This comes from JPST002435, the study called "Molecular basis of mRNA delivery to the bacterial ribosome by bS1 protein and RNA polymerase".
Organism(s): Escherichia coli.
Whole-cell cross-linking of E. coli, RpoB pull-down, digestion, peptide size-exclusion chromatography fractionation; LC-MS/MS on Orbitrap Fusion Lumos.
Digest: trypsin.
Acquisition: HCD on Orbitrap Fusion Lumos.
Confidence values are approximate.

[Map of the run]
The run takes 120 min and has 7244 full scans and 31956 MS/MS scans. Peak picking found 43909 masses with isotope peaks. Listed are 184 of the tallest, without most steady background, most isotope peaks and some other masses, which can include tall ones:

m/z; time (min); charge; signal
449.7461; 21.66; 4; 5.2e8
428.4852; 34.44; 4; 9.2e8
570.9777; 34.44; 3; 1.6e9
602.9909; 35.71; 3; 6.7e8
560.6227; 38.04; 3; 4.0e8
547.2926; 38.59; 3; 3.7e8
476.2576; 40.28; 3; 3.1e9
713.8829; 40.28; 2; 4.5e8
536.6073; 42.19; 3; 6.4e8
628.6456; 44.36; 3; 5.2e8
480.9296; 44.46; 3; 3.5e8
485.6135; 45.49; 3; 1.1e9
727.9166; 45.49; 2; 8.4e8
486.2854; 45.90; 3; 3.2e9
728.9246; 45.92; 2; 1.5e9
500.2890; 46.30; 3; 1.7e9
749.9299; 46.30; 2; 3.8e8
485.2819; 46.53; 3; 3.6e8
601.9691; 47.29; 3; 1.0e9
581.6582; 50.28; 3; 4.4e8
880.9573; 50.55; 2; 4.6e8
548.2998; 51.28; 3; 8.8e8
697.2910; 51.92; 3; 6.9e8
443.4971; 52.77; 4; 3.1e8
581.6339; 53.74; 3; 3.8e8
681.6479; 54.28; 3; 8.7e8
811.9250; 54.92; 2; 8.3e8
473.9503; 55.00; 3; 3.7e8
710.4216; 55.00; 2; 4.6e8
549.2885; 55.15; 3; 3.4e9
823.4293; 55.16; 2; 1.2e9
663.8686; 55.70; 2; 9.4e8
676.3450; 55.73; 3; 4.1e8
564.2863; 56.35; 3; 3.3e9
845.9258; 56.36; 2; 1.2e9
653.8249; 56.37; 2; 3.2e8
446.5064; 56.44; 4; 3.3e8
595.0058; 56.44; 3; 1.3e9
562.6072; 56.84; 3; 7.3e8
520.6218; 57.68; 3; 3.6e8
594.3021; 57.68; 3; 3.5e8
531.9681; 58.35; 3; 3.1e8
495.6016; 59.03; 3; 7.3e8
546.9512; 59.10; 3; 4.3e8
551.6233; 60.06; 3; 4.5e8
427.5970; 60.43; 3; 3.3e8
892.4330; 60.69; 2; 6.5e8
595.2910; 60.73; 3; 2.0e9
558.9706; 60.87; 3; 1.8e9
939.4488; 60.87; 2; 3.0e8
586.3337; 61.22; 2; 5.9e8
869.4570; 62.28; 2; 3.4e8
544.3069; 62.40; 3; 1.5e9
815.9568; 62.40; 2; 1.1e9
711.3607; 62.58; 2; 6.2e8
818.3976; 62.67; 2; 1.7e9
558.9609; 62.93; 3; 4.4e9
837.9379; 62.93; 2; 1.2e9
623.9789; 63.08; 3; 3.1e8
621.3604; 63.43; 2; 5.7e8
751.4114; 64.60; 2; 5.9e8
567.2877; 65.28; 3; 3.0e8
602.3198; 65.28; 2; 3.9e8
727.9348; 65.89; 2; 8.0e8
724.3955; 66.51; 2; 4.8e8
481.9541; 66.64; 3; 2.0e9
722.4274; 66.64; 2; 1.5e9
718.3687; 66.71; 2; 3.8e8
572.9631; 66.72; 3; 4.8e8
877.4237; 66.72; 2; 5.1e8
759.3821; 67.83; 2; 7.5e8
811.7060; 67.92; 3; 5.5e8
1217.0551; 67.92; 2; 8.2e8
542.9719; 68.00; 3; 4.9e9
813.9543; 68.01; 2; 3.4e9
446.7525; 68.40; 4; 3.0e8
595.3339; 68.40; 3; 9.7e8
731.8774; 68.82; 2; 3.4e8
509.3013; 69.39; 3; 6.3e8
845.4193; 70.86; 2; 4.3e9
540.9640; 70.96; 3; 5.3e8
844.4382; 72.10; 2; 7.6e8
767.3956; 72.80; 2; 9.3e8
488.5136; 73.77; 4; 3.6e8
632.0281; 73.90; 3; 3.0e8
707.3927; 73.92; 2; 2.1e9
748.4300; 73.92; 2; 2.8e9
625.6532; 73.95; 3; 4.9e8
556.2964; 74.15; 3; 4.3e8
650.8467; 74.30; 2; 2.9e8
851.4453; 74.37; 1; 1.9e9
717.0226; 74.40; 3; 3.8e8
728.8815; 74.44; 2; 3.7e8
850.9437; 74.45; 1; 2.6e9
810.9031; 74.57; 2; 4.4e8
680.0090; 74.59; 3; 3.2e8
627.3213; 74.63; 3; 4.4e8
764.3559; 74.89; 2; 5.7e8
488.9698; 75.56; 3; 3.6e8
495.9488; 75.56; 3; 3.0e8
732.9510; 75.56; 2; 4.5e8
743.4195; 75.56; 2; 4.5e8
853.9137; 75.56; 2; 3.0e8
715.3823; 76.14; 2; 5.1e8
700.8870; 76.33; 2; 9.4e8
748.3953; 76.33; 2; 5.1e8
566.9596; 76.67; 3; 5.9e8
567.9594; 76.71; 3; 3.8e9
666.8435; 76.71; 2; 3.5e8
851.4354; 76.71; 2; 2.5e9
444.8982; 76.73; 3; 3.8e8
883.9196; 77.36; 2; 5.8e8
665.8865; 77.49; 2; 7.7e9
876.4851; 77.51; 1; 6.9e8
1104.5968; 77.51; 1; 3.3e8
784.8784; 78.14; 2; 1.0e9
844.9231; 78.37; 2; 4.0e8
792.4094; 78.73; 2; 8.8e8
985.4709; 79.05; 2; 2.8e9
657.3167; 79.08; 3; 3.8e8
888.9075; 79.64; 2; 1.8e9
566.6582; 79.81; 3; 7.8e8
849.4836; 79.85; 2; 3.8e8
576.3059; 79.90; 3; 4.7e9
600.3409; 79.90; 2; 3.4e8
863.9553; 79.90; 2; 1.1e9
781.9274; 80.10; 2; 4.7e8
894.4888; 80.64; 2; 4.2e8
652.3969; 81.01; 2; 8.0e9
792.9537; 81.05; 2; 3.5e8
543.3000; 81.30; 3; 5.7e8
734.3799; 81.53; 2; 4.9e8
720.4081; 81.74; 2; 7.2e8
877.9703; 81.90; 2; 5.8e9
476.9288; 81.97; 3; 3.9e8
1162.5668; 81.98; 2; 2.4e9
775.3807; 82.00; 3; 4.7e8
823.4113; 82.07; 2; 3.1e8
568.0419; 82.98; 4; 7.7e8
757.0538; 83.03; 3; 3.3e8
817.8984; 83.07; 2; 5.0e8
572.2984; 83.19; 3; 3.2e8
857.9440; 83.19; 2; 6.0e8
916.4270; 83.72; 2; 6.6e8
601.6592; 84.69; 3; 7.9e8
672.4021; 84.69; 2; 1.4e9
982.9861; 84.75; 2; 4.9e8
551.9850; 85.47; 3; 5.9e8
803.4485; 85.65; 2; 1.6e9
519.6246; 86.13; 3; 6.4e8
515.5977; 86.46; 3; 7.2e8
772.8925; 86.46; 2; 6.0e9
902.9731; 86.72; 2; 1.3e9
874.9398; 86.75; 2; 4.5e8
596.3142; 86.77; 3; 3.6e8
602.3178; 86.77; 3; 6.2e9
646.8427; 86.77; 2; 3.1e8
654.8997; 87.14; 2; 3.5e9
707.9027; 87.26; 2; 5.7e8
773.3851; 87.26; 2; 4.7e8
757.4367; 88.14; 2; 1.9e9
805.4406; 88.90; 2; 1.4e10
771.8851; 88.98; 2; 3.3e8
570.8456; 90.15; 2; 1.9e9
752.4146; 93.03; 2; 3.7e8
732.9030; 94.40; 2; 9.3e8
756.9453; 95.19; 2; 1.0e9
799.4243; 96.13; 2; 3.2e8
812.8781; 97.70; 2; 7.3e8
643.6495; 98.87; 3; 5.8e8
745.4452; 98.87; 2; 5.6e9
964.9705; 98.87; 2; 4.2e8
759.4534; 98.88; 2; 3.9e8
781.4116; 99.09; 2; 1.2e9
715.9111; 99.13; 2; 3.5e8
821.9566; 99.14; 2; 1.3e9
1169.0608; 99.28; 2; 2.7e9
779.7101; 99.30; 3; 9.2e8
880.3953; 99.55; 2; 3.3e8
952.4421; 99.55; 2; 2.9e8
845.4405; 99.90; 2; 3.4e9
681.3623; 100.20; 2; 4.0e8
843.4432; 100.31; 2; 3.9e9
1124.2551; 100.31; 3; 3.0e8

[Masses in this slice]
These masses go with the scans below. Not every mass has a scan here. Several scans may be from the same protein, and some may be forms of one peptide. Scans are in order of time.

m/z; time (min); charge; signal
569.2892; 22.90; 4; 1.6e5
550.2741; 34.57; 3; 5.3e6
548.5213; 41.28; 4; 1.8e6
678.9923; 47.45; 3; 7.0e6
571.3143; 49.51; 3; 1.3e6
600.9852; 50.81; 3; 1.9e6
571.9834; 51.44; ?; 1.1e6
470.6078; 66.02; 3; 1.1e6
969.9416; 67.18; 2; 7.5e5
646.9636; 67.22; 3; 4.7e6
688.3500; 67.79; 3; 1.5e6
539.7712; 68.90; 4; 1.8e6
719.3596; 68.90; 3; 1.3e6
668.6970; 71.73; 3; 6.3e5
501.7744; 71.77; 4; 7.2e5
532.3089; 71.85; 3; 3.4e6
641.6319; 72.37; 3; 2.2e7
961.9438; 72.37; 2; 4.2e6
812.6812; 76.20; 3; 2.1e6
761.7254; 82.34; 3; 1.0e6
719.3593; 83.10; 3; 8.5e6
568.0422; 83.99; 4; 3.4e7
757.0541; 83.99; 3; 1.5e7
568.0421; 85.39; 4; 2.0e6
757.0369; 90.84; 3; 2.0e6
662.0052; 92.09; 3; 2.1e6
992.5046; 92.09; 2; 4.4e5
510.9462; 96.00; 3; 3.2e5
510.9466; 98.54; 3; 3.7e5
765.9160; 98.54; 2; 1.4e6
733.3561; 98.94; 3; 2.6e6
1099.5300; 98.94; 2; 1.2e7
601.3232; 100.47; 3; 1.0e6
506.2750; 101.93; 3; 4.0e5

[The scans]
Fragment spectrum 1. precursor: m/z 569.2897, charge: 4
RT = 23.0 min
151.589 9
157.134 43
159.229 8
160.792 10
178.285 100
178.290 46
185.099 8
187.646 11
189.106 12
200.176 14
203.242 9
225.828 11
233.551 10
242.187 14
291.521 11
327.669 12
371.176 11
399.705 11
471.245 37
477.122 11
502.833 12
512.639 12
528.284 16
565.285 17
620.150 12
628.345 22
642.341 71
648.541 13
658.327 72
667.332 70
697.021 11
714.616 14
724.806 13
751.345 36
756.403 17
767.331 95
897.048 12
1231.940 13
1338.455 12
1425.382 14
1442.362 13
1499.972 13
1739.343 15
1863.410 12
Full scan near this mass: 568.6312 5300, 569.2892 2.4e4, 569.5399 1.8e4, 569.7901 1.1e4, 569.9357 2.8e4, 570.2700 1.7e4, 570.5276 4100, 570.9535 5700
Identified fragments: none
First choice: no reliable match

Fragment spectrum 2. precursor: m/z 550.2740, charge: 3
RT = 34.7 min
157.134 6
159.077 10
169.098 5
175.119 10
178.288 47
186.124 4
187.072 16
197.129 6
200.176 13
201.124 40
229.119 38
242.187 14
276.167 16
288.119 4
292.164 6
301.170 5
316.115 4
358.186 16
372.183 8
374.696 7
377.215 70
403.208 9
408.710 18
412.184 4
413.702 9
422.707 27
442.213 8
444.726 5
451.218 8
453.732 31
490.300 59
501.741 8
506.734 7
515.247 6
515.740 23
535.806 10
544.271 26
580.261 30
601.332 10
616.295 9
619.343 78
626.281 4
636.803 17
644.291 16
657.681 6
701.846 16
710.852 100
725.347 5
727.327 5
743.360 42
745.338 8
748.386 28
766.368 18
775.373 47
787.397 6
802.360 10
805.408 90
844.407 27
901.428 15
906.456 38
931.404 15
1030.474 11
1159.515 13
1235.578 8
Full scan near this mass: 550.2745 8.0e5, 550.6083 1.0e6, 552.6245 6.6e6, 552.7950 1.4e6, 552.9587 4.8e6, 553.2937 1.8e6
Identified fragments:
y1: 175.119
y2: 276.167
y3: 377.215
y4: 490.300
y5: 619.343
y6: 748.386
y6²⁺: 374.696
y7: 805.408
y7²⁺: 403.208
y8: 906.456
y8²⁺: 453.732
y11: 1235.578
y13²⁺: 710.852
y14²⁺: 775.373
b2: 229.119
b6: 644.291
b7: 743.360
b7²⁺: 372.183
b8: 844.407
b8²⁺: 422.707
b9: 901.428
b9²⁺: 451.218
b10: 1030.474
b10²⁺: 515.740
b11: 1159.515
b11²⁺: 580.261
b12²⁺: 636.803
y5-H2O: 601.332
y5-H2O²⁺: 301.170
y7-H2O: 787.397
y8-H2O²⁺: 444.726
y13-H2O²⁺: 701.846
y14-H2O²⁺: 766.368
b6-H2O: 626.281
b7-H2O: 725.347
b8-H2O²⁺: 413.702
b9-H2O²⁺: 442.213
b10-H2O²⁺: 506.734
a2: 201.124
a6: 616.295
p-H2O³⁺: 544.271
internal TG: 159.077
internal GK: 186.124
internal EG: 187.072
internal TGE: 288.119
internal GEE: 316.115
First choice: VEGKDDVTGEELTTR, probability 99%
Protein: Adenylate kinase (adk, P69442)

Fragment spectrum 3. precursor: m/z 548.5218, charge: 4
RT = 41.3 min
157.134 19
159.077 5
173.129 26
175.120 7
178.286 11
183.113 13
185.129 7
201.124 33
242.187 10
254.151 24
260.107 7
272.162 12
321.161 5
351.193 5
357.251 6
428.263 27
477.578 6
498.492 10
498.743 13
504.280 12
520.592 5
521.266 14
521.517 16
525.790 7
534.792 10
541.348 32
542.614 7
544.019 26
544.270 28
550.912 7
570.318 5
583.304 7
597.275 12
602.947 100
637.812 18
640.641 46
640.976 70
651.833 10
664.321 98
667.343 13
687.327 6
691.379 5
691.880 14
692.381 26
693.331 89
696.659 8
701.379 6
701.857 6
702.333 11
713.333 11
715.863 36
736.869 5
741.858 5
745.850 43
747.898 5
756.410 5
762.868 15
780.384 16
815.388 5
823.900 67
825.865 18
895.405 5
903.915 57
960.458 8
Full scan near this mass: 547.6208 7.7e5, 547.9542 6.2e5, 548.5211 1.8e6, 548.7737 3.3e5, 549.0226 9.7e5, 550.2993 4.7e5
Identified fragments:
y1: 175.120
y8²⁺: 525.790
y9²⁺: 583.304
y10²⁺: 651.833
y12²⁺: 715.863
y12³⁺: 477.578
y13²⁺: 780.384
y13³⁺: 520.592
y14²⁺: 823.900
y15²⁺: 903.915
y15³⁺: 602.947
y16²⁺: 960.458
y16³⁺: 640.641
y17³⁺: 664.321
y17⁴⁺: 498.492
y18³⁺: 693.331
b2: 201.124
b3: 272.162
y14-NH3²⁺: 815.388
y15-NH3²⁺: 895.405
b2-H2O: 183.113
b3-H2O: 254.151
a2: 173.129
p-H2O⁴⁺: 544.019
p-NH3⁴⁺: 544.270
internal AL-CO: 157.134
internal SA: 159.077
internal AL: 185.129
y17⁴⁺ iso1: 498.743
y16³⁺ iso1: 640.976
First choice: LSALC[Carbamidomethyl]SEGAHDQVYETVRR, probability 99%
Protein: Fatty acid metabolism regulator protein (fadR, P0A8V8)

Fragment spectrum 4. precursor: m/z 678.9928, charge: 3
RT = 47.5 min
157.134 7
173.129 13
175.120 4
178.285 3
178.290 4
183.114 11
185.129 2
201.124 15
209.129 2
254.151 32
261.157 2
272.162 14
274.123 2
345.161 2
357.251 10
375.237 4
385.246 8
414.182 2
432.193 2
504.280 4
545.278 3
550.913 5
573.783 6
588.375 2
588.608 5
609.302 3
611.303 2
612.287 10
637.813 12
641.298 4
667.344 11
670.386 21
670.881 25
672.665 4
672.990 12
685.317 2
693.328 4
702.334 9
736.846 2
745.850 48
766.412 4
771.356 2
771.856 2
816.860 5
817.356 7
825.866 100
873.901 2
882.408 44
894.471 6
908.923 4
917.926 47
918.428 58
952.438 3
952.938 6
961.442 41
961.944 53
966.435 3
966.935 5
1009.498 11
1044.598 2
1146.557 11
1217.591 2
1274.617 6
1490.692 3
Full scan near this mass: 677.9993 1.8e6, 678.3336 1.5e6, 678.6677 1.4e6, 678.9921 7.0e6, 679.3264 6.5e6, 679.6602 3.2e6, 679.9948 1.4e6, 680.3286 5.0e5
Against scan 3, this peptide measures about 156.10 Da lighter. Shared peaks include scan 3's b2, b3 and y1. Shifted by that mass, divided by the ion's charge: scan 3's y10²⁺ to 573.783 (y9²⁺ here), y12²⁺ to 637.813 (y11²⁺ here), y13²⁺ to 702.334 (y12²⁺ here), y14²⁺ to 745.850 (y13²⁺ here), y15²⁺ to 825.866 (y14²⁺ here).
Identified fragments:
y1: 175.120
y3: 375.237
y4: 504.280
y5: 667.344
y6: 766.412
y7: 894.471
y8: 1009.498
y9: 1146.557
y9²⁺: 573.783
y10: 1217.591
y10²⁺: 609.302
y11: 1274.617
y11²⁺: 637.813
y12²⁺: 702.334
y13: 1490.692
y13²⁺: 745.850
y14²⁺: 825.866
y15²⁺: 882.408
y15³⁺: 588.608
y16²⁺: 917.926
y16³⁺: 612.287
y17²⁺: 961.442
y17³⁺: 641.298
b2: 201.124
b3: 272.162
b4: 385.246
b5: 545.278
y12-H2O²⁺: 693.328
y13-H2O²⁺: 736.846
y14-H2O²⁺: 816.860
y14-NH3²⁺: 817.356
y15-NH3²⁺: 873.901
y16-H2O²⁺: 908.923
y17-H2O²⁺: 952.438
y17-NH3²⁺: 952.938
b2-H2O: 183.114
b3-H2O: 254.151
a2: 173.129
a4: 357.251
p-H2O³⁺: 672.990
internal AL-CO: 157.134
internal AL: 185.129
internal LC[Carbamidomethyl]: 274.123
internal ALC[Carbamidomethyl]: 345.161
internal SALC[Carbamidomethyl]: 432.193
y16²⁺ iso1: 918.428
y17²⁺ iso1: 961.944
First choice: LSALC[Carbamidomethyl]SEGAHDQVYETVR, probability 99%
Protein: Fatty acid metabolism regulator protein (fadR, P0A8V8)

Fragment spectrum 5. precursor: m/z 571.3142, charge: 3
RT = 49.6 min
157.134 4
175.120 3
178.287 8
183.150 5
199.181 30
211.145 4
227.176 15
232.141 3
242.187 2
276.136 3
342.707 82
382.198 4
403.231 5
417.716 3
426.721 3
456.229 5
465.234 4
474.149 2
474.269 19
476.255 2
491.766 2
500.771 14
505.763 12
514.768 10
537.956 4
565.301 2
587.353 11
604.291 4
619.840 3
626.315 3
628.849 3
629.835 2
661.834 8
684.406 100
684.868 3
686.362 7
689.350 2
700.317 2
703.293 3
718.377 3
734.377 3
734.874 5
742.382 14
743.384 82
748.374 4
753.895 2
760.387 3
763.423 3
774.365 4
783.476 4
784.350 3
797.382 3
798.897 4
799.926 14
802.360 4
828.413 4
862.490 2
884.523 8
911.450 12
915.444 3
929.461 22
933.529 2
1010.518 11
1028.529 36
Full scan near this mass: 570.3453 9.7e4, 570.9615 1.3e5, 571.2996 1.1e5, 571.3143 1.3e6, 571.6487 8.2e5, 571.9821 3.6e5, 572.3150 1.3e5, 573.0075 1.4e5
Identified fragments:
y1: 175.120
y3: 403.231
y4: 474.269
y5: 587.353
y6: 684.406
y6²⁺: 342.707
y7: 783.476
y8: 884.523
y11²⁺: 628.849
y12²⁺: 686.362
y13²⁺: 743.384
y14²⁺: 799.926
b2: 227.176
b6: 700.317
b7: 828.413
b8: 929.461
b8²⁺: 465.234
b9: 1028.529
b9²⁺: 514.768
b11²⁺: 619.840
y13-H2O²⁺: 734.377
y13-NH3²⁺: 734.874
b8-H2O: 911.450
b8-H2O²⁺: 456.229
b9-H2O: 1010.518
b9-H2O²⁺: 505.763
a2: 199.181
internal PL-CO: 183.150
internal PL: 211.145
internal NDED: 474.149
First choice: IINDEDKTVPLAVER, probability 99%
Protein: N-acetylmuramic acid 6-phosphate etherase (murQ, Q8XBJ2)

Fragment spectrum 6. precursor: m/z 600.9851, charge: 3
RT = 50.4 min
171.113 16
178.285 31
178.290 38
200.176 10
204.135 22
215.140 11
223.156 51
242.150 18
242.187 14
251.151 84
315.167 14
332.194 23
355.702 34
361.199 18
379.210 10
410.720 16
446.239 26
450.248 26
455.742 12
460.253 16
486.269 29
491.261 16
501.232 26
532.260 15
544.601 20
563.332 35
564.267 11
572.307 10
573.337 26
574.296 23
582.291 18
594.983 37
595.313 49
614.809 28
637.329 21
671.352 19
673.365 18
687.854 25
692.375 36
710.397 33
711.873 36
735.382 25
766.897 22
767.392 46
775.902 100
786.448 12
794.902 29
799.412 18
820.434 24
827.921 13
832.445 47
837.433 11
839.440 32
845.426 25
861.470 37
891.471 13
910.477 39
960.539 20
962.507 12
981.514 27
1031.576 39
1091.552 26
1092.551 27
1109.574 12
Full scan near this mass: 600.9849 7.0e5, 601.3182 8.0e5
Identified fragments:
y2: 204.135
y3: 332.194
y4: 460.253
y5: 573.337
y6: 710.397
y6²⁺: 355.702
y7: 839.440
y8: 910.477
y8²⁺: 455.742
y9: 981.514
y9²⁺: 491.261
y10: 1109.574
y13²⁺: 711.873
y14²⁺: 775.902
y15²⁺: 832.445
b2: 251.151
b3: 379.210
b4: 450.248
b5: 563.332
b6: 692.375
b7: 820.434
b7²⁺: 410.720
b8: 891.471
b8²⁺: 446.239
b9: 962.507
b10: 1091.552
b11²⁺: 614.809
b12²⁺: 671.352
b13²⁺: 735.382
b14²⁺: 799.412
b15²⁺: 827.921
y3-NH3: 315.167
y10-NH3: 1092.551
y14-H2O²⁺: 766.897
y14-NH3²⁺: 767.392
b3-H2O: 361.199
a2: 223.156
p-H2O³⁺: 594.983
p-NH3³⁺: 595.313
internal LQ: 242.150
First choice: HLQALEQAAEHLQQGK, probability 99%
Protein: tRNA modification GTPase MnmE (mnmE, Q8XB41)

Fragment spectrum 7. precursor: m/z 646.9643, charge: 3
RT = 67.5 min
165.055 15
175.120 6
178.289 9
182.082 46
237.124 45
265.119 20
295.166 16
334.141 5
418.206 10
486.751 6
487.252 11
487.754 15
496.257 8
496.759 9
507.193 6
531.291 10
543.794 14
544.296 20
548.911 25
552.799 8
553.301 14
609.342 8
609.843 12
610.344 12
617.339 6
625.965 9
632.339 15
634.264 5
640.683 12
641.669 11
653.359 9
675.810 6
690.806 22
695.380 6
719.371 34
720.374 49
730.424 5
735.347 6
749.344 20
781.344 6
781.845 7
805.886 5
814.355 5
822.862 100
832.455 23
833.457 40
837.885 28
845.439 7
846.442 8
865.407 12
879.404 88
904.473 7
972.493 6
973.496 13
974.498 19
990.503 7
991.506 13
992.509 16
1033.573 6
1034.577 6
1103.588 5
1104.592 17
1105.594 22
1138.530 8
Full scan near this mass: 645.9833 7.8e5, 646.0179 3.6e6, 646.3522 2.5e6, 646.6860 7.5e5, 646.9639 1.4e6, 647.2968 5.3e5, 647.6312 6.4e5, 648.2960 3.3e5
Identified fragments:
y1: 182.082
y2: 295.166
y13²⁺: 781.344
y14²⁺: 837.885
b2: 265.119
b10: 1138.530
b12²⁺: 675.810
b13²⁺: 749.344
b14²⁺: 822.862
b15²⁺: 879.404
y14-CH4SO²⁺: 805.886
b14-NH3²⁺: 814.355
a2: 237.124
internal PDFM[Oxidation]: 507.193
y13²⁺ iso1: 781.845
First choice: TYLNGDHVTHPDFM[Oxidation]LY, probability 90%
Protein: Glutathione S-transferase class-mu 26 kDa isozyme (P08515, Schistosoma japonicum)

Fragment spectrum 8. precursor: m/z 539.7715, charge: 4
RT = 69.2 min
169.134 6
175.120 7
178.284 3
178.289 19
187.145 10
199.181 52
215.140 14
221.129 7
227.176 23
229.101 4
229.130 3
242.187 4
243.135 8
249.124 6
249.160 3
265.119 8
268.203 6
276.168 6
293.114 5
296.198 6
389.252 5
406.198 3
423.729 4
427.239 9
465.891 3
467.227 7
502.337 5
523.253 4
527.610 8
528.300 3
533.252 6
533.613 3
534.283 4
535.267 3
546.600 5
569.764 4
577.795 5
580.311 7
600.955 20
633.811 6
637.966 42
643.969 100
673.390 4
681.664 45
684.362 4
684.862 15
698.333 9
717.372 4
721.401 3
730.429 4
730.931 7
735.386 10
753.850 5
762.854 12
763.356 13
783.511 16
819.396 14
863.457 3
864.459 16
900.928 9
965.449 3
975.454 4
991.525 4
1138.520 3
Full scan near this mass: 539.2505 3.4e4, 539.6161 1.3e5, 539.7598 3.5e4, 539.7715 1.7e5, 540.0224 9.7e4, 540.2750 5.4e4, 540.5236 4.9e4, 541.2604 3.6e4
Identified fragments:
y1: 175.120
y3: 467.227
y4: 580.311
y5: 717.372
y7: 975.454
y8: 1138.520
y8²⁺: 569.764
y9²⁺: 633.811
y10²⁺: 698.333
y10³⁺: 465.891
y11²⁺: 762.854
y12²⁺: 819.396
y12³⁺: 546.600
y13²⁺: 900.928
y13³⁺: 600.955
y14²⁺: 965.449
y14³⁺: 643.969
y15³⁺: 681.664
b2: 227.176
y11-H2O²⁺: 753.850
a2: 199.181
p-H2O⁴⁺: 535.267
internal LE-CO: 215.140
internal LE: 243.135
internal EY-CO: 265.119
internal EY: 293.114
internal LEY: 406.198
y11²⁺ iso1: 763.356
First choice: LLEYLEEKYEEHLYER, probability 99%
Protein: Glutathione S-transferase class-mu 26 kDa isozyme (P08515, Schistosoma japonicum)

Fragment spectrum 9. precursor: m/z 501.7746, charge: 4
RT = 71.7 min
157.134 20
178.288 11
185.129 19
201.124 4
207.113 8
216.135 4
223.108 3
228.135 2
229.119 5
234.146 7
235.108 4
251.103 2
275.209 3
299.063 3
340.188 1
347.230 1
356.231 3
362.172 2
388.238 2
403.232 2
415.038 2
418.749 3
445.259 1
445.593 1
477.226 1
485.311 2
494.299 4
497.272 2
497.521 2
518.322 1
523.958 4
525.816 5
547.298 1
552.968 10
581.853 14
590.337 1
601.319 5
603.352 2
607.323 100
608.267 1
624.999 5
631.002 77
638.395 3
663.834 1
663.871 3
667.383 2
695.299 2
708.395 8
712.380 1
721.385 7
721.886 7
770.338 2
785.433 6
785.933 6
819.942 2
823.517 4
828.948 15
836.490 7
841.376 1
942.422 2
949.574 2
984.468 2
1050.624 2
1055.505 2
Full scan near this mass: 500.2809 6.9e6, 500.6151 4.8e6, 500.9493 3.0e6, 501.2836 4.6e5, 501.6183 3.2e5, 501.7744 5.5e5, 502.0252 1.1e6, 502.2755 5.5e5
Identified fragments:
y2: 234.146
y3: 347.230
y4: 494.299
y6: 708.395
y7: 836.490
y7²⁺: 418.749
y8: 949.574
y9: 1050.624
y9²⁺: 525.816
y10²⁺: 590.337
y11²⁺: 663.871
y12²⁺: 721.385
y13²⁺: 785.433
y13³⁺: 523.958
y14²⁺: 828.948
y14³⁺: 552.968
y15³⁺: 607.323
y16³⁺: 631.002
b2: 185.129
b9: 1055.505
y2-H2O: 216.135
y12-H2O²⁺: 712.380
y14-H2O²⁺: 819.942
a2: 157.134
p-H2O⁴⁺: 497.272
p-NH3⁴⁺: 497.521
internal LS: 201.124
internal AY-CO: 207.113
internal YS-CO: 223.108
internal AY: 235.108
internal YS: 251.103
internal VDF: 362.172
y12²⁺ iso1: 721.886
y13²⁺ iso1: 785.933
First choice: IAYSKDFETLKVDFLSK, probability 99%
Protein: Glutathione S-transferase class-mu 26 kDa isozyme (P08515, Schistosoma japonicum)

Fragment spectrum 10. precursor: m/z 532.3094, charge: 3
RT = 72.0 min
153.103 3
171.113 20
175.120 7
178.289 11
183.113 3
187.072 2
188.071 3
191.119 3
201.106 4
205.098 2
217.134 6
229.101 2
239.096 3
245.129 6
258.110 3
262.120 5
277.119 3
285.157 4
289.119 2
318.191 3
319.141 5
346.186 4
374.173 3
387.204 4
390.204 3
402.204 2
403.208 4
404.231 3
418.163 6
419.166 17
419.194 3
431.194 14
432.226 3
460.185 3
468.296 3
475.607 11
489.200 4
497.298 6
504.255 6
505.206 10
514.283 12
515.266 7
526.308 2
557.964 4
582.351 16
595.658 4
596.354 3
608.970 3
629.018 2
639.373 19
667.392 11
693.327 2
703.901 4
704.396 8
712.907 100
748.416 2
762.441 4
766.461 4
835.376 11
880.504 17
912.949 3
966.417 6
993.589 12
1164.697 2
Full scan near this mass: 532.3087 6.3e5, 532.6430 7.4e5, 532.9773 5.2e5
Identified fragments:
y4: 468.296
y5: 596.354
y6: 667.392
y7: 766.461
y8: 880.504
y9: 993.589
y9²⁺: 497.298
y11²⁺: 582.351
y12²⁺: 639.373
y13²⁺: 712.907
y13³⁺: 475.607
y14²⁺: 762.441
b2: 171.113
b4: 432.226
y13-NH3²⁺: 704.396
b2-H2O: 153.103
a4: 404.231
p-H2O³⁺: 526.308
internal FN: 262.120
internal NGL: 285.157
internal FNG: 319.141
First choice: AVFNGLINVAQHAIK, probability 99%
Protein: Iron-sulfur cluster assembly protein SufD (sufD, P77689)

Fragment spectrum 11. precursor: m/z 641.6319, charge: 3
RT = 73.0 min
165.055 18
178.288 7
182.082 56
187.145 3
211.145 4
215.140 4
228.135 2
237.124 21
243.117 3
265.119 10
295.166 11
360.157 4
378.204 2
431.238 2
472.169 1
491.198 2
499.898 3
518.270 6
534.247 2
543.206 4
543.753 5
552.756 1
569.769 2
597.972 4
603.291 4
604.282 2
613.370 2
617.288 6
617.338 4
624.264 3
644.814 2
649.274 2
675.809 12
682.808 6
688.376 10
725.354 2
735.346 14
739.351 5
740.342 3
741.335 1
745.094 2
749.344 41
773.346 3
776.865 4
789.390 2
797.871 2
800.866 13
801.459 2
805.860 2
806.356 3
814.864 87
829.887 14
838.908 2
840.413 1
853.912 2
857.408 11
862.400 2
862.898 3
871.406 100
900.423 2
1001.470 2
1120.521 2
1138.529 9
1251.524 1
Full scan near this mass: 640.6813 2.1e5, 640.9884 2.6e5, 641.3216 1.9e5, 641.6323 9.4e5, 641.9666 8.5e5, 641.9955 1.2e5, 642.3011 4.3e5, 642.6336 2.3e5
Against scan 7, this peptide measures about 16.00 Da lighter. Shared peaks include scan 7's b2, b10, b12²⁺, b13²⁺, y1 and y2. Moved by the same mass, divided by the ion's charge: that scan's b14²⁺ to 814.864, b15²⁺ to 871.406, y13²⁺ to 773.346, y14²⁺ to 829.887.
Identified fragments:
y1: 182.082
y2: 295.166
y13²⁺: 773.346
y14²⁺: 829.887
b2: 265.119
b3: 378.204
b8: 900.423
b9: 1001.470
b10: 1138.529
b10²⁺: 569.769
b12²⁺: 675.809
b13²⁺: 749.344
b14²⁺: 814.864
b15²⁺: 871.406
b10-H2O: 1120.521
b13-H2O²⁺: 740.342
b14-H2O²⁺: 805.860
b14-NH3²⁺: 806.356
b15-H2O²⁺: 862.400
b15-NH3²⁺: 862.898
a2: 237.124
internal LN: 228.135
internal PDF: 360.157
internal PDFM: 491.198
internal PDFML: 604.282
First choice: TYLNGDHVTHPDFMLY, probability 99%
Protein: Glutathione S-transferase class-mu 26 kDa isozyme (P08515, Schistosoma japonicum)

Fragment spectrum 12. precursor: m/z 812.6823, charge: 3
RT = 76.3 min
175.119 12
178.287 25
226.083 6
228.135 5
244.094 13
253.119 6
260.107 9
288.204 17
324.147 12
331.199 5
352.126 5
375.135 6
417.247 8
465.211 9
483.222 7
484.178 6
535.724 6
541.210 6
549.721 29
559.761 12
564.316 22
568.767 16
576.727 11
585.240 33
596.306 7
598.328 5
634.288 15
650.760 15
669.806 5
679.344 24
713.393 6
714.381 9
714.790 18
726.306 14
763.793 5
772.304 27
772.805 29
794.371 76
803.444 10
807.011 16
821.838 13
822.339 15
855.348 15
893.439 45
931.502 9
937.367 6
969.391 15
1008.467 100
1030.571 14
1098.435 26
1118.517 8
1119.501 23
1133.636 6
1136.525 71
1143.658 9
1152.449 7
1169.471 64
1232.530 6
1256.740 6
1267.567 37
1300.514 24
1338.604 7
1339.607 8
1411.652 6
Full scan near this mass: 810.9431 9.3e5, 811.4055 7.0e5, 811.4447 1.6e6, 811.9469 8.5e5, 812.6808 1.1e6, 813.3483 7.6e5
Identified fragments:
y1: 175.119
y2: 288.204
y3: 417.247
y4: 564.316
y5: 679.344
y6: 794.371
y7: 893.439
y8: 1008.467
y9: 1136.525
y9²⁺: 568.767
y10: 1267.567
y10²⁺: 634.288
y11: 1338.604
y11²⁺: 669.806
b2: 324.147
b3: 484.178
b5: 726.306
b6: 855.348
b7: 969.391
b8: 1098.435
b8²⁺: 549.721
b9: 1169.471
b9²⁺: 585.240
b10: 1300.514
b10²⁺: 650.760
b11²⁺: 714.790
b12²⁺: 772.304
b13²⁺: 821.838
y9-H2O: 1118.517
y9-NH3: 1119.501
y9-H2O²⁺: 559.761
b8-NH3²⁺: 541.210
b9-NH3: 1152.449
b9-NH3²⁺: 576.727
b12-NH3²⁺: 763.793
p-NH3³⁺: 807.011
internal EN-H2O: 226.083
internal EN: 244.094
internal MQ: 260.107
internal MQD: 375.135
b12²⁺ iso1: 772.805
b13²⁺ iso1: 822.339
y11 iso1: 1339.607
First choice: WHC[Carbamidomethyl]LEENEAMQDVDDFELR, probability 99%
Protein: Dipeptidyl carboxypeptidase (dcp, P24171)

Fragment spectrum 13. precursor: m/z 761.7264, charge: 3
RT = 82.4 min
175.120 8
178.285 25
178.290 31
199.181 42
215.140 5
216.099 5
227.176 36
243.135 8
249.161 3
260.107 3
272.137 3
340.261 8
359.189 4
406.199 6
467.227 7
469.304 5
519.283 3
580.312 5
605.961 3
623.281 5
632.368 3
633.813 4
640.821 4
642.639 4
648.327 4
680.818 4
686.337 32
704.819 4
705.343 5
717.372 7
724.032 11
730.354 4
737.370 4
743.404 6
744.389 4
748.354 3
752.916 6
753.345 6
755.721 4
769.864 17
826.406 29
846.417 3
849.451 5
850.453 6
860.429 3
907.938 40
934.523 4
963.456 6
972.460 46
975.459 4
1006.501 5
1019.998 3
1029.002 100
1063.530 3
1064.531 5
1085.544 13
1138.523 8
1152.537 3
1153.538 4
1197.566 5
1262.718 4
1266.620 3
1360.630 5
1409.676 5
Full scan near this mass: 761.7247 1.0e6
Relative to scan 8, the neutral mass is about 127.10 Da heavier. Shared peaks include that scan's b2, y1, y3, y4, y5, y7, y8 and y9²⁺. Shifted by that mass, divided by the ion's charge: that scan's y11²⁺ to 826.406 (y12²⁺ here), y14²⁺ to 1029.002 (y15²⁺ here), y14³⁺ to 686.337 (y15³⁺ here), y15³⁺ to 724.032 (y16³⁺ here).
Identified fragments:
y1: 175.120
y3: 467.227
y4: 580.312
y5: 717.372
y5²⁺: 359.189
y6: 846.417
y7: 975.459
y8: 1138.523
y9: 1266.620
y9²⁺: 633.813
y10: 1409.676
y10²⁺: 705.343
y11²⁺: 769.864
y12²⁺: 826.406
y13²⁺: 907.938
y14²⁺: 972.460
y15²⁺: 1029.002
y15³⁺: 686.337
y16²⁺: 1085.544
y16³⁺: 724.032
b2: 227.176
b3: 340.261
b4: 469.304
b5: 632.368
y14-H2O²⁺: 963.456
y15-H2O²⁺: 1019.998
a2: 199.181
p-H2O³⁺: 755.721
internal LE-CO: 215.140
internal LE: 243.135
internal LEY: 406.199
internal LLEY: 519.283
First choice: LLLEYLEE[Methyl]KYEEHLYER, probability 85%
Protein: Glutathione S-transferase class-mu 26 kDa isozyme (P08515, Schistosoma japonicum)

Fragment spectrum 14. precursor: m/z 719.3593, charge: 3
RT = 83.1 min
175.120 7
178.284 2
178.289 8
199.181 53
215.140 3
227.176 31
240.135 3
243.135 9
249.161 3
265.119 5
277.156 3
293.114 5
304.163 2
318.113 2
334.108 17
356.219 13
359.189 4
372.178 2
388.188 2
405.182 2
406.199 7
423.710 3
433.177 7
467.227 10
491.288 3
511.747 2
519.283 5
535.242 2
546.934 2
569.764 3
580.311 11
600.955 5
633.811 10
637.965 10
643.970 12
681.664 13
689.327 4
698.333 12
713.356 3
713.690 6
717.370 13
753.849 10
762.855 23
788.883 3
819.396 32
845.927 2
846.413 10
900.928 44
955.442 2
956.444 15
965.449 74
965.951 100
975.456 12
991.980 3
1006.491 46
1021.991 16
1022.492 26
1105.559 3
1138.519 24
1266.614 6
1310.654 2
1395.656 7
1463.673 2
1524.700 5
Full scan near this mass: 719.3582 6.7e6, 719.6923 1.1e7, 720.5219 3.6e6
Same neutral mass as scan 8, at another charge, but 14 min later. The peaks in common include scan 8's y10²⁺, y11²⁺, y12²⁺, y13²⁺, y13³⁺, y14²⁺, y14³⁺ and y15³⁺.
Identified fragments:
y1: 175.120
y2: 304.163
y3: 467.227
y4: 580.311
y5: 717.370
y5²⁺: 359.189
y6: 846.413
y6²⁺: 423.710
y7: 975.456
y8: 1138.519
y8²⁺: 569.764
y9: 1266.614
y9²⁺: 633.811
y10: 1395.656
y10²⁺: 698.333
y11: 1524.700
y11²⁺: 762.855
y12²⁺: 819.396
y13²⁺: 900.928
y13³⁺: 600.955
y14²⁺: 965.449
y14³⁺: 643.970
y15²⁺: 1021.991
y15³⁺: 681.664
b2: 227.176
b3: 356.219
b4: 519.283
b10: 1310.654
b12²⁺: 788.883
y10-H2O²⁺: 689.327
y11-H2O²⁺: 753.849
y14-H2O²⁺: 956.444
a2: 199.181
a4: 491.288
p-H2O³⁺: 713.356
p-NH3³⁺: 713.690
internal LE-CO: 215.140
internal LE: 243.135
internal YL-CO: 249.161
internal EY-CO: 265.119
internal YL: 277.156
internal EY: 293.114
internal LEE: 372.178
internal LEY-H2O: 388.188
internal LEY: 406.199
internal EYLE: 535.242
y14²⁺ iso1: 965.951
y15²⁺ iso1: 1022.492
First choice: LLEYLEEKYEEHLYER, probability 99%
Protein: Glutathione S-transferase class-mu 26 kDa isozyme (P08515, Schistosoma japonicum)

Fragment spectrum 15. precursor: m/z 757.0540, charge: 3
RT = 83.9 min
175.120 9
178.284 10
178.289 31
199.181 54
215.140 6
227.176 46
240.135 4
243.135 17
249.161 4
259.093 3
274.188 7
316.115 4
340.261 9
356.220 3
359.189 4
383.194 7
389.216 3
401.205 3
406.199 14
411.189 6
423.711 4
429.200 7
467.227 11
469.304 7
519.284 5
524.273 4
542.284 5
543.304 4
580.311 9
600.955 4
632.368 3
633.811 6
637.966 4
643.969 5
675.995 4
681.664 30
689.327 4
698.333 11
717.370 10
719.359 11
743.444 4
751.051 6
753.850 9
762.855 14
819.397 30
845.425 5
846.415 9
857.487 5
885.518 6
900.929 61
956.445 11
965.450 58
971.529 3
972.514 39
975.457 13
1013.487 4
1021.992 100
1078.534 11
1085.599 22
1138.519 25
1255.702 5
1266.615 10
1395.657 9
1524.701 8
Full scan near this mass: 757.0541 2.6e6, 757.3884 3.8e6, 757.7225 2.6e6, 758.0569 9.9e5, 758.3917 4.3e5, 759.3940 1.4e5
Against scan 13, the neutral mass is about 14.02 Da lighter. Recurring here: that scan's y4, y5, y5²⁺, y6, y7, y8, y9 and y9²⁺. Moved by the same mass, divided by the ion's charge: scan 13's y10 to 1395.657, y10²⁺ to 698.333, y11²⁺ to 762.855, y12²⁺ to 819.397, y13²⁺ to 900.929.
Identified fragments:
y1: 175.120
y3: 467.227
y4: 580.311
y5: 717.370
y5²⁺: 359.189
y6: 846.415
y6²⁺: 423.711
y7: 975.457
y8: 1138.519
y9: 1266.615
y9²⁺: 633.811
y10: 1395.657
y10²⁺: 698.333
y11: 1524.701
y11²⁺: 762.855
y12²⁺: 819.397
y13²⁺: 900.929
y14²⁺: 965.450
y14³⁺: 643.969
y15²⁺: 1021.992
y15³⁺: 681.664
y16²⁺: 1078.534
y16³⁺: 719.359
b2: 227.176
b3: 340.261
b4: 469.304
b5: 632.368
b13²⁺: 845.425
y10-H2O²⁺: 689.327
y11-H2O²⁺: 753.850
y14-H2O²⁺: 956.445
y15-NH3²⁺: 1013.487
a2: 199.181
p-H2O³⁺: 751.051
internal LE-CO: 215.140
internal LE: 243.135
internal EE: 259.093
internal LLE: 356.220
internal LEY: 406.199
internal LLEY: 519.284
First choice: LLLEYLEEKYEEHLYER, probability 99%
Protein: Glutathione S-transferase class-mu 26 kDa isozyme (P08515, Schistosoma japonicum)

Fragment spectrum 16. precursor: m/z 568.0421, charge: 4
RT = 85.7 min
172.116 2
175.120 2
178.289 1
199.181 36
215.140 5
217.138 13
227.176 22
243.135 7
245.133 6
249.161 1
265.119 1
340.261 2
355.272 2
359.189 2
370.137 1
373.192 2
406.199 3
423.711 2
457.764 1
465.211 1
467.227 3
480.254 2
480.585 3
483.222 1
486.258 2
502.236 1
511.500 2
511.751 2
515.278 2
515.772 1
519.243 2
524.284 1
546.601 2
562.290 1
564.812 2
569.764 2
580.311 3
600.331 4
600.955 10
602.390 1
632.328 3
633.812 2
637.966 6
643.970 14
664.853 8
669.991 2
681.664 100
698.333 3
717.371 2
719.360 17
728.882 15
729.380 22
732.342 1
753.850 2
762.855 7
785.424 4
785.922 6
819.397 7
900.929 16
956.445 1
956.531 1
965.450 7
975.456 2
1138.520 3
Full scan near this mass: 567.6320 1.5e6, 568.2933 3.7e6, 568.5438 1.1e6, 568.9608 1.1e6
The same neutral mass as scan 15, at another charge, but 2 min later. Shared peaks include that scan's y10²⁺, y11²⁺, y12²⁺, y13²⁺, y14²⁺, y14³⁺, y15³⁺ and y16³⁺.
Identified fragments:
y1: 175.120
y3: 467.227
y4: 580.311
y5: 717.371
y5²⁺: 359.189
y6²⁺: 423.711
y7: 975.456
y8: 1138.520
y8²⁺: 569.764
y9²⁺: 633.812
y10²⁺: 698.333
y11²⁺: 762.855
y12²⁺: 819.397
y12³⁺: 546.601
y13²⁺: 900.929
y13³⁺: 600.955
y14²⁺: 965.450
y14³⁺: 643.970
y15³⁺: 681.664
y15⁴⁺: 511.500
y16³⁺: 719.360
b2: 227.176
b3: 340.261
y11-H2O²⁺: 753.850
y14-H2O²⁺: 956.445
a2: 199.181
internal LE-CO: 215.140
internal LE: 243.135
internal LEY: 406.199
y15⁴⁺ iso1: 511.751
First choice: LLLEYLEEKYEEHLYER, probability 99%
Protein: Glutathione S-transferase class-mu 26 kDa isozyme (P08515, Schistosoma japonicum)

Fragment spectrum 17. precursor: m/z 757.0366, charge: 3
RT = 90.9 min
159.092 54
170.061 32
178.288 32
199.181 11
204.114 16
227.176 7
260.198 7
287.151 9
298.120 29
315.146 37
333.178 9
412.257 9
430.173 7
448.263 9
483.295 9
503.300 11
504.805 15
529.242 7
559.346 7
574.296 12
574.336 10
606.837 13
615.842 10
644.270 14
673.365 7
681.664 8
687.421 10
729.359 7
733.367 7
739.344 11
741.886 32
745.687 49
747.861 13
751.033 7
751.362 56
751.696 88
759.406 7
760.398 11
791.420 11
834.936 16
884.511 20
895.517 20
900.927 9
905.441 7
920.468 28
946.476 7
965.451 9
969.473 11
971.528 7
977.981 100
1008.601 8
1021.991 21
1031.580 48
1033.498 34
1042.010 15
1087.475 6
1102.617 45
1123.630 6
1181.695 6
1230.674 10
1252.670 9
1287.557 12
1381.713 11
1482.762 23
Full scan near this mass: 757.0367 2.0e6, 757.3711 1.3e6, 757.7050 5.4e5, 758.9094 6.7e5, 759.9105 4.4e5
Identified fragments:
y2: 260.198
y4: 503.300
y5: 574.336
y6: 687.421
y8: 895.517
y8²⁺: 448.263
y9: 1008.601
y9²⁺: 504.805
y10: 1123.630
y11: 1252.670
y12: 1381.713
y13: 1482.762
y13²⁺: 741.886
y14²⁺: 791.420
y15²⁺: 834.936
y17²⁺: 920.468
y18²⁺: 977.981
y19²⁺: 1042.010
b2: 315.146
b3: 430.173
y13-NH3²⁺: 733.367
y18-NH3²⁺: 969.473
y19-NH3²⁺: 1033.498
b2-NH3: 298.120
a2: 287.151
p-H2O³⁺: 751.033
p-NH3³⁺: 751.362
W immonium: 159.092
p-NH3³⁺ iso1: 751.696
First choice: WQDGNSVTEEDIHALAGWLK, probability 99%
Protein: Aconitate hydratase A (acnA, P25516)

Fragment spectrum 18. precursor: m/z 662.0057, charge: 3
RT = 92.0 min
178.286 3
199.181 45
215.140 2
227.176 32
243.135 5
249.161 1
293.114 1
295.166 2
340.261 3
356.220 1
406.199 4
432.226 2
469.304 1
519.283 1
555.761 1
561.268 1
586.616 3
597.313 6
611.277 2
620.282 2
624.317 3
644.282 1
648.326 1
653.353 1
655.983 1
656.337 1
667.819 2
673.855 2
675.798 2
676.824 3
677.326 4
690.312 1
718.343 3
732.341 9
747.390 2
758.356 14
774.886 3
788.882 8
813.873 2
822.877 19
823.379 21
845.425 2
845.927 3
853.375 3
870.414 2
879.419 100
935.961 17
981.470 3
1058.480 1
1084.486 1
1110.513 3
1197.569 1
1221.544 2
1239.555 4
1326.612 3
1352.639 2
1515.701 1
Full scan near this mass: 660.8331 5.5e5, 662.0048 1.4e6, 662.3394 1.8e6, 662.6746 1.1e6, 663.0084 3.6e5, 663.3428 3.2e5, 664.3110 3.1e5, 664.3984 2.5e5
Compared with scan 16, this peptide measures about 285.14 Da lighter. Recurring here: that scan's b2 and b3. Shifted by that mass, divided by the ion's charge: scan 16's y4 to 295.166 (y2 here), y5 to 432.226 (y3 here), y7 to 690.312 (y5 here), y8 to 853.375 (y6 here), y10²⁺ to 555.761 (y8²⁺ here).
Identified fragments:
y2: 295.166
y3: 432.226
y4: 561.268
y5: 690.312
y6: 853.375
y7: 981.470
y8: 1110.513
y8²⁺: 555.761
y9: 1239.555
y9²⁺: 620.282
y10: 1352.639
y10²⁺: 676.824
y11: 1515.701
y11²⁺: 758.356
y12²⁺: 822.877
y13²⁺: 879.419
y13³⁺: 586.616
y14²⁺: 935.961
b2: 227.176
b3: 340.261
b4: 469.304
b13²⁺: 845.425
y9-H2O: 1221.544
y9-H2O²⁺: 611.277
y10-H2O²⁺: 667.819
y12-H2O²⁺: 813.873
y13-H2O²⁺: 870.414
a2: 199.181
internal LE-CO: 215.140
internal LE: 243.135
internal EY: 293.114
internal LLE: 356.220
internal LEY: 406.199
internal LLEY: 519.283
y10²⁺ iso1: 677.326
y12²⁺ iso1: 823.379
b13²⁺ iso1: 845.927
First choice: LLLEYLEEKYEEHLY, probability 99%
Protein: Glutathione S-transferase class-mu 26 kDa isozyme (P08515, Schistosoma japonicum)

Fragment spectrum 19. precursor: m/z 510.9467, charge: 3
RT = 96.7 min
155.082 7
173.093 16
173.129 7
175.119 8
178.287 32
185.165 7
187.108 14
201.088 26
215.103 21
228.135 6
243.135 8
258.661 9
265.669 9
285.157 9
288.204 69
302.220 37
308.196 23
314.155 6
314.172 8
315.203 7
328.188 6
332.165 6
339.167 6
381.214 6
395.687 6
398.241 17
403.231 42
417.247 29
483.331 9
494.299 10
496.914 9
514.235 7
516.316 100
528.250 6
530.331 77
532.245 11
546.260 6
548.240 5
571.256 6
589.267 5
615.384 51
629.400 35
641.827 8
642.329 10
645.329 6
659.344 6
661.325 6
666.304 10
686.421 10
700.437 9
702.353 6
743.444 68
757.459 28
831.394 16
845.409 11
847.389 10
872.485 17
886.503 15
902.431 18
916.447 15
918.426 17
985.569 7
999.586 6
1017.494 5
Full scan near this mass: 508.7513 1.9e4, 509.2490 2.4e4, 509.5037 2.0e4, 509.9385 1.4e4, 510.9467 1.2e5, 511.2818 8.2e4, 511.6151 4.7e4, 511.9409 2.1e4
Identified fragments:
y1: 175.119
y2: 288.204
y3: 403.231
y4: 516.316
y4²⁺: 258.661
y5: 615.384
y5²⁺: 308.196
y6: 686.421
y7: 743.444
y8: 872.485
y9: 985.569
b2: 215.103
b3: 328.188
b5: 546.260
b6: 659.344
b8: 845.409
b9: 916.447
b5-H2O: 528.250
a2: 187.108
internal GAV: 228.135
internal LE: 243.135
internal ISM-H2O: 314.155
internal ISM: 332.165
First choice: AE[Methyl]ISMLEGAVLDIR, probability 45%; AEISMLE[Methyl]GAVLDIR, probability 35%
The fragments leave the site open.
Protein: Glutathione S-transferase class-mu 26 kDa isozyme (P08515, Schistosoma japonicum), if the peptide is right

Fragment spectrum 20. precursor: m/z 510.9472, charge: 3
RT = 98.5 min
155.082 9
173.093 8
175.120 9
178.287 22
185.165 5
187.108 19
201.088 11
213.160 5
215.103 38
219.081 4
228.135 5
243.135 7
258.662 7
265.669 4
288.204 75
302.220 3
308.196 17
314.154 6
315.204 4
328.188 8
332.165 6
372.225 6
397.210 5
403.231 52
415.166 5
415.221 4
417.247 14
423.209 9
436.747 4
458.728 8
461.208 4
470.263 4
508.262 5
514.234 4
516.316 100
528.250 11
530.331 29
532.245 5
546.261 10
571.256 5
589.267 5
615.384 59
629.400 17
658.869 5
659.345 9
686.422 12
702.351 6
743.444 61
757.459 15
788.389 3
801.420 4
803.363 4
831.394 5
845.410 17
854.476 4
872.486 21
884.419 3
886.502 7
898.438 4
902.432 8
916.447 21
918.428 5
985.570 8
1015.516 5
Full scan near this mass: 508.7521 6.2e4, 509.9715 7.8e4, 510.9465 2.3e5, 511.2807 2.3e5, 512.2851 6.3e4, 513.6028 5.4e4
Identified fragments:
y1: 175.120
y2: 288.204
y3: 403.231
y4: 516.316
y4²⁺: 258.662
y5: 615.384
y5²⁺: 308.196
y6: 686.422
y7: 743.444
y7²⁺: 372.225
y8: 872.486
y8²⁺: 436.747
y9: 985.570
y12²⁺: 658.869
b2: 215.103
b3: 328.188
b4: 415.221
b5: 546.261
b6: 659.345
b7: 788.389
b8: 845.410
b9: 916.447
b10: 1015.516
y8-H2O: 854.476
b4-H2O: 397.210
b5-H2O: 528.250
b9-H2O: 898.438
a2: 187.108
internal VL-CO: 185.165
internal VL: 213.160
internal SM: 219.081
internal GAV: 228.135
internal LE: 243.135
internal ISM-H2O: 314.154
internal ISM: 332.165
internal SMLE: 461.208
First choice: AE[Methyl]ISMLEGAVLDIR, probability 85%
Protein: Glutathione S-transferase class-mu 26 kDa isozyme (P08515, Schistosoma japonicum)

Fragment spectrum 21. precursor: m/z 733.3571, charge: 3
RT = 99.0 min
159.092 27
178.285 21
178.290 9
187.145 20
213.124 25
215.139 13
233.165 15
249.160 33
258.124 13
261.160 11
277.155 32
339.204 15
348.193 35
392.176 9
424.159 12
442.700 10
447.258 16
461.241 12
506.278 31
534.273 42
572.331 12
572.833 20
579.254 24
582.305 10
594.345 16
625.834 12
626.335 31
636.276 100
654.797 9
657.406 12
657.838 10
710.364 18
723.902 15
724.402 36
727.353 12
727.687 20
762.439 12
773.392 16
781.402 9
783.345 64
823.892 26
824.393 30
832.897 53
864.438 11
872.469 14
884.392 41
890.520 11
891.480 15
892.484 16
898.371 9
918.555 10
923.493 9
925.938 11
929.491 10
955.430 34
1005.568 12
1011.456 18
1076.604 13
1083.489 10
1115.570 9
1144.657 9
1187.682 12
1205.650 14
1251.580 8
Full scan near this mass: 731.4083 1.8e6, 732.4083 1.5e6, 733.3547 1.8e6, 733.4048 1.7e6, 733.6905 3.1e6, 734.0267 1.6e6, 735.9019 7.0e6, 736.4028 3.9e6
Identified fragments:
y2: 213.124
y6: 579.254
y7: 636.276
y8: 783.345
y8²⁺: 392.176
y9: 884.392
y9²⁺: 442.700
y10: 955.430
y11: 1083.489
y16²⁺: 832.897
y17²⁺: 925.938
b2: 277.155
b3: 348.193
b4: 534.273
b7: 872.469
b8: 929.491
b9: 1115.570
y13-H2O²⁺: 654.797
y16-H2O²⁺: 823.892
a2: 249.160
a4: 506.278
p-H2O³⁺: 727.353
p-NH3³⁺: 727.687
internal AW: 258.124
internal PLQ: 339.204
internal PLQGW: 582.305
internal PLQGWQ: 710.364
W immonium: 159.092
y16-H2O²⁺ iso1: 824.393
First choice: YIAWPLQGWQATFGGGDHPP, probability 99%
Protein: Glutathione S-transferase class-mu 26 kDa isozyme (P08515, Schistosoma japonicum)

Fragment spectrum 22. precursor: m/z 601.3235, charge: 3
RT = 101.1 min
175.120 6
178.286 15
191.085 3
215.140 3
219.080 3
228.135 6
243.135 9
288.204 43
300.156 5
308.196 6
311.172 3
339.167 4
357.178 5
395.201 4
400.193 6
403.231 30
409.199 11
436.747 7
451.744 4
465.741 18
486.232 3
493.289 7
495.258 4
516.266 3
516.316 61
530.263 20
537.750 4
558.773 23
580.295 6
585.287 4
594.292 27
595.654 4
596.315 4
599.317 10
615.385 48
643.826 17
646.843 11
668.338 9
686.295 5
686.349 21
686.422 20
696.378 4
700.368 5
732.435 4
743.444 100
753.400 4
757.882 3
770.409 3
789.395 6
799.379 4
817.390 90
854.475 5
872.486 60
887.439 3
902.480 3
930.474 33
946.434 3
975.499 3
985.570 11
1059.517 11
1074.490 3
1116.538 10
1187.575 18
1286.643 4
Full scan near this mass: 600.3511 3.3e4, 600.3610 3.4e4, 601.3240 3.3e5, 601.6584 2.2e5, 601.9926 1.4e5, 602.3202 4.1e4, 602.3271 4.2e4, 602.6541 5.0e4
Compared with scan 20, the neutral mass is about 271.13 Da heavier. The peaks in common include scan 20's y4, y5, y5²⁺, y6, y7, y8, y8²⁺ and y9. Moved by the same mass: that scan's b2 to 486.232 (b4 here), b3 to 599.317 (b5 here), b4 to 686.349 (b6 here), b5 to 817.390 (b7 here), b6 to 930.474 (b8 here).
Identified fragments:
y1: 175.120
y2: 288.204
y3: 403.231
y4: 516.316
y5: 615.385
y5²⁺: 308.196
y6: 686.422
y7: 743.444
y8: 872.486
y8²⁺: 436.747
y9: 985.570
y9²⁺: 493.289
b4: 486.232
b5: 599.317
b6: 686.349
b7: 817.390
b7²⁺: 409.199
b8: 930.474
b8²⁺: 465.741
b9: 1059.517
b9²⁺: 530.263
b10: 1116.538
b10²⁺: 558.773
b11: 1187.575
b11²⁺: 594.292
b12: 1286.643
b12²⁺: 643.826
b13²⁺: 700.368
b14²⁺: 757.882
y8-H2O: 854.475
b6-H2O: 668.338
b7-H2O: 799.379
b7-H2O²⁺: 400.193
b11-H2O²⁺: 585.287
a7: 789.395
a8: 902.480
internal SM-CO: 191.085
internal EI-CO: 215.140
internal SM: 219.080
internal GAV: 228.135
internal EI: 243.135
internal LEG: 300.156
internal EGAV: 357.178
First choice: ERAEISMLEGAVLDIR, probability 99%
Protein: Glutathione S-transferase class-mu 26 kDa isozyme (P08515, Schistosoma japonicum)

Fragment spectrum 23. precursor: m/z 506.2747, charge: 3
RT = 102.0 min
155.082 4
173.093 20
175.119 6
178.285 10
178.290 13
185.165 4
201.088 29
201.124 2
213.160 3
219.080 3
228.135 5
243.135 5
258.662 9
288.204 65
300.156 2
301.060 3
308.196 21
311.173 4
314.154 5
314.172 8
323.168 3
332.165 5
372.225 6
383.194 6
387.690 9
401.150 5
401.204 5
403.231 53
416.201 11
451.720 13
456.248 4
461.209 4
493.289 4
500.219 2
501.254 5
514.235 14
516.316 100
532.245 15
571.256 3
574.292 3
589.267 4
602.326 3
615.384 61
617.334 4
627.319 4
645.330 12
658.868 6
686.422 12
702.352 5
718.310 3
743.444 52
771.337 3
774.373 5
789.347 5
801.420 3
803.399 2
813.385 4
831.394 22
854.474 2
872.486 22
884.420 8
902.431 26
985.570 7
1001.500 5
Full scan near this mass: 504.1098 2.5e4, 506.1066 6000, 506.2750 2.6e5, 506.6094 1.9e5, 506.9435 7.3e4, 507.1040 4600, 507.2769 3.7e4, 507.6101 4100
Against scan 20, this peptide measures about 14.02 Da lighter. The peaks in common include scan 20's y5, y5²⁺, y6, y7, y7²⁺, y8, y9 and y12²⁺. Moved by the same mass: scan 20's b2 to 201.088, b3 to 314.172, b4 to 401.204, b5 to 532.245, b6 to 645.330.
Identified fragments:
y1: 175.119
y2: 288.204
y3: 403.231
y4: 516.316
y4²⁺: 258.662
y5: 615.384
y5²⁺: 308.196
y6: 686.422
y7: 743.444
y7²⁺: 372.225
y8: 872.486
y9: 985.570
y9²⁺: 493.289
y11²⁺: 602.326
y12²⁺: 658.868
b2: 201.088
b3: 314.172
b4: 401.204
b5: 532.245
b6: 645.330
b7: 774.373
b8: 831.394
b9: 902.431
b10: 1001.500
y8-H2O: 854.474
b4-H2O: 383.194
b5-H2O: 514.235
b6-H2O: 627.319
b8-H2O: 813.385
b9-H2O: 884.420
a2: 173.093
a6: 617.334
a8: 803.399
internal VL-CO: 185.165
internal IS: 201.124
internal VL: 213.160
internal SM: 219.080
internal GAV: 228.135
internal EI: 243.135
internal LEG: 300.156
internal ISM-H2O: 314.154
internal ISM: 332.165
internal EISM: 461.209
First choice: AEISMLEGAVLDIR, probability 99%
Protein: Glutathione S-transferase class-mu 26 kDa isozyme (P08515, Schistosoma japonicum)

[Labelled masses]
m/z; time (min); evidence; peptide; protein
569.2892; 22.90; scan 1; unknown; -
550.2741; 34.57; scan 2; VEGKDDVTGEELTTR; adk
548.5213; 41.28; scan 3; LSALC[Carbamidomethyl]SEGAHDQVYETVRR; fadR
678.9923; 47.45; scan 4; LSALC[Carbamidomethyl]SEGAHDQVYETVR; fadR
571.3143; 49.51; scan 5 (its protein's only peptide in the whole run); IINDEDKTVPLAVER; murQ (rests on one peptide)
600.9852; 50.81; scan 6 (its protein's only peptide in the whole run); HLQALEQAAEHLQQGK; mnmE (rests on one peptide)
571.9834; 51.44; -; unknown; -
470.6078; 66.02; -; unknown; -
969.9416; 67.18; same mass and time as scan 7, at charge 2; TYLNGDHVTHPDFM[Oxidation]LY; Glutathione S-transferase class-mu 26 kDa isozyme (P08515)
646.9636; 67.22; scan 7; TYLNGDHVTHPDFM[Oxidation]LY; Glutathione S-transferase class-mu 26 kDa isozyme (P08515)
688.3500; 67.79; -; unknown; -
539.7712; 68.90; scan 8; LLEYLEEKYEEHLYER; Glutathione S-transferase class-mu 26 kDa isozyme (P08515)
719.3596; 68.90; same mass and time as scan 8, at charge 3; LLEYLEEKYEEHLYER; Glutathione S-transferase class-mu 26 kDa isozyme (P08515)
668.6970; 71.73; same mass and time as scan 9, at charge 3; IAYSKDFETLKVDFLSK; Glutathione S-transferase class-mu 26 kDa isozyme (P08515)
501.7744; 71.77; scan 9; IAYSKDFETLKVDFLSK; Glutathione S-transferase class-mu 26 kDa isozyme (P08515)
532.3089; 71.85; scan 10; AVFNGLINVAQHAIK; sufD
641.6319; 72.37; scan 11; TYLNGDHVTHPDFMLY; Glutathione S-transferase class-mu 26 kDa isozyme (P08515)
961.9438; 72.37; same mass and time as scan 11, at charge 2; TYLNGDHVTHPDFMLY; Glutathione S-transferase class-mu 26 kDa isozyme (P08515)
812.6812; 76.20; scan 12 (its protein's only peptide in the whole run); WHC[Carbamidomethyl]LEENEAMQDVDDFELR; dcp (rests on one peptide)
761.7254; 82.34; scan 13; LLLEYLEE[Methyl]KYEEHLYER; Glutathione S-transferase class-mu 26 kDa isozyme (P08515)
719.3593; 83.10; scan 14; LLEYLEEKYEEHLYER; Glutathione S-transferase class-mu 26 kDa isozyme (P08515)
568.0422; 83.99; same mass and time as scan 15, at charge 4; LLLEYLEEKYEEHLYER; Glutathione S-transferase class-mu 26 kDa isozyme (P08515)
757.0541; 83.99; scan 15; LLLEYLEEKYEEHLYER; Glutathione S-transferase class-mu 26 kDa isozyme (P08515)
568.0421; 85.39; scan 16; LLLEYLEEKYEEHLYER; Glutathione S-transferase class-mu 26 kDa isozyme (P08515)
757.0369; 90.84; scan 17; WQDGNSVTEEDIHALAGWLK; acnA
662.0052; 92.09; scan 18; LLLEYLEEKYEEHLY; Glutathione S-transferase class-mu 26 kDa isozyme (P08515)
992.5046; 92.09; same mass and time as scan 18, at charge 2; LLLEYLEEKYEEHLY; Glutathione S-transferase class-mu 26 kDa isozyme (P08515)
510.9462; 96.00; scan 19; AE[Methyl]ISMLEGAVLDIR (only a guess); Glutathione S-transferase class-mu 26 kDa isozyme (P08515), if the peptide is right
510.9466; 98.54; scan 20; AE[Methyl]ISMLEGAVLDIR; Glutathione S-transferase class-mu 26 kDa isozyme (P08515)
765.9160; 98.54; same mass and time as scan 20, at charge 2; AE[Methyl]ISMLEGAVLDIR; Glutathione S-transferase class-mu 26 kDa isozyme (P08515)
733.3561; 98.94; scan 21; YIAWPLQGWQATFGGGDHPP; Glutathione S-transferase class-mu 26 kDa isozyme (P08515)
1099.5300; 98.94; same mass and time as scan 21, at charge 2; YIAWPLQGWQATFGGGDHPP; Glutathione S-transferase class-mu 26 kDa isozyme (P08515)
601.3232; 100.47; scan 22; ERAEISMLEGAVLDIR; Glutathione S-transferase class-mu 26 kDa isozyme (P08515)
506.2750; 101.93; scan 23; AEISMLEGAVLDIR; Glutathione S-transferase class-mu 26 kDa isozyme (P08515)

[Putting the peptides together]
- Scans 3 and 4: 2 peptides of Fatty acid metabolism regulator protein (fadR, P0A8V8). These scans cover residues 196-214 of its 239 residues.
- Scans 7, 8, 9, 11, 13, 14, 15, 16, 18, 20, 21, 22 and 23: 8 peptides of Glutathione S-transferase class-mu 26 kDa isozyme (P08515, Schistosoma japonicum). These scans cover residues 19-35, 88-103, 109-125, 141-156 and 198-217 of its 218 residues. Scan 19 may belong here too.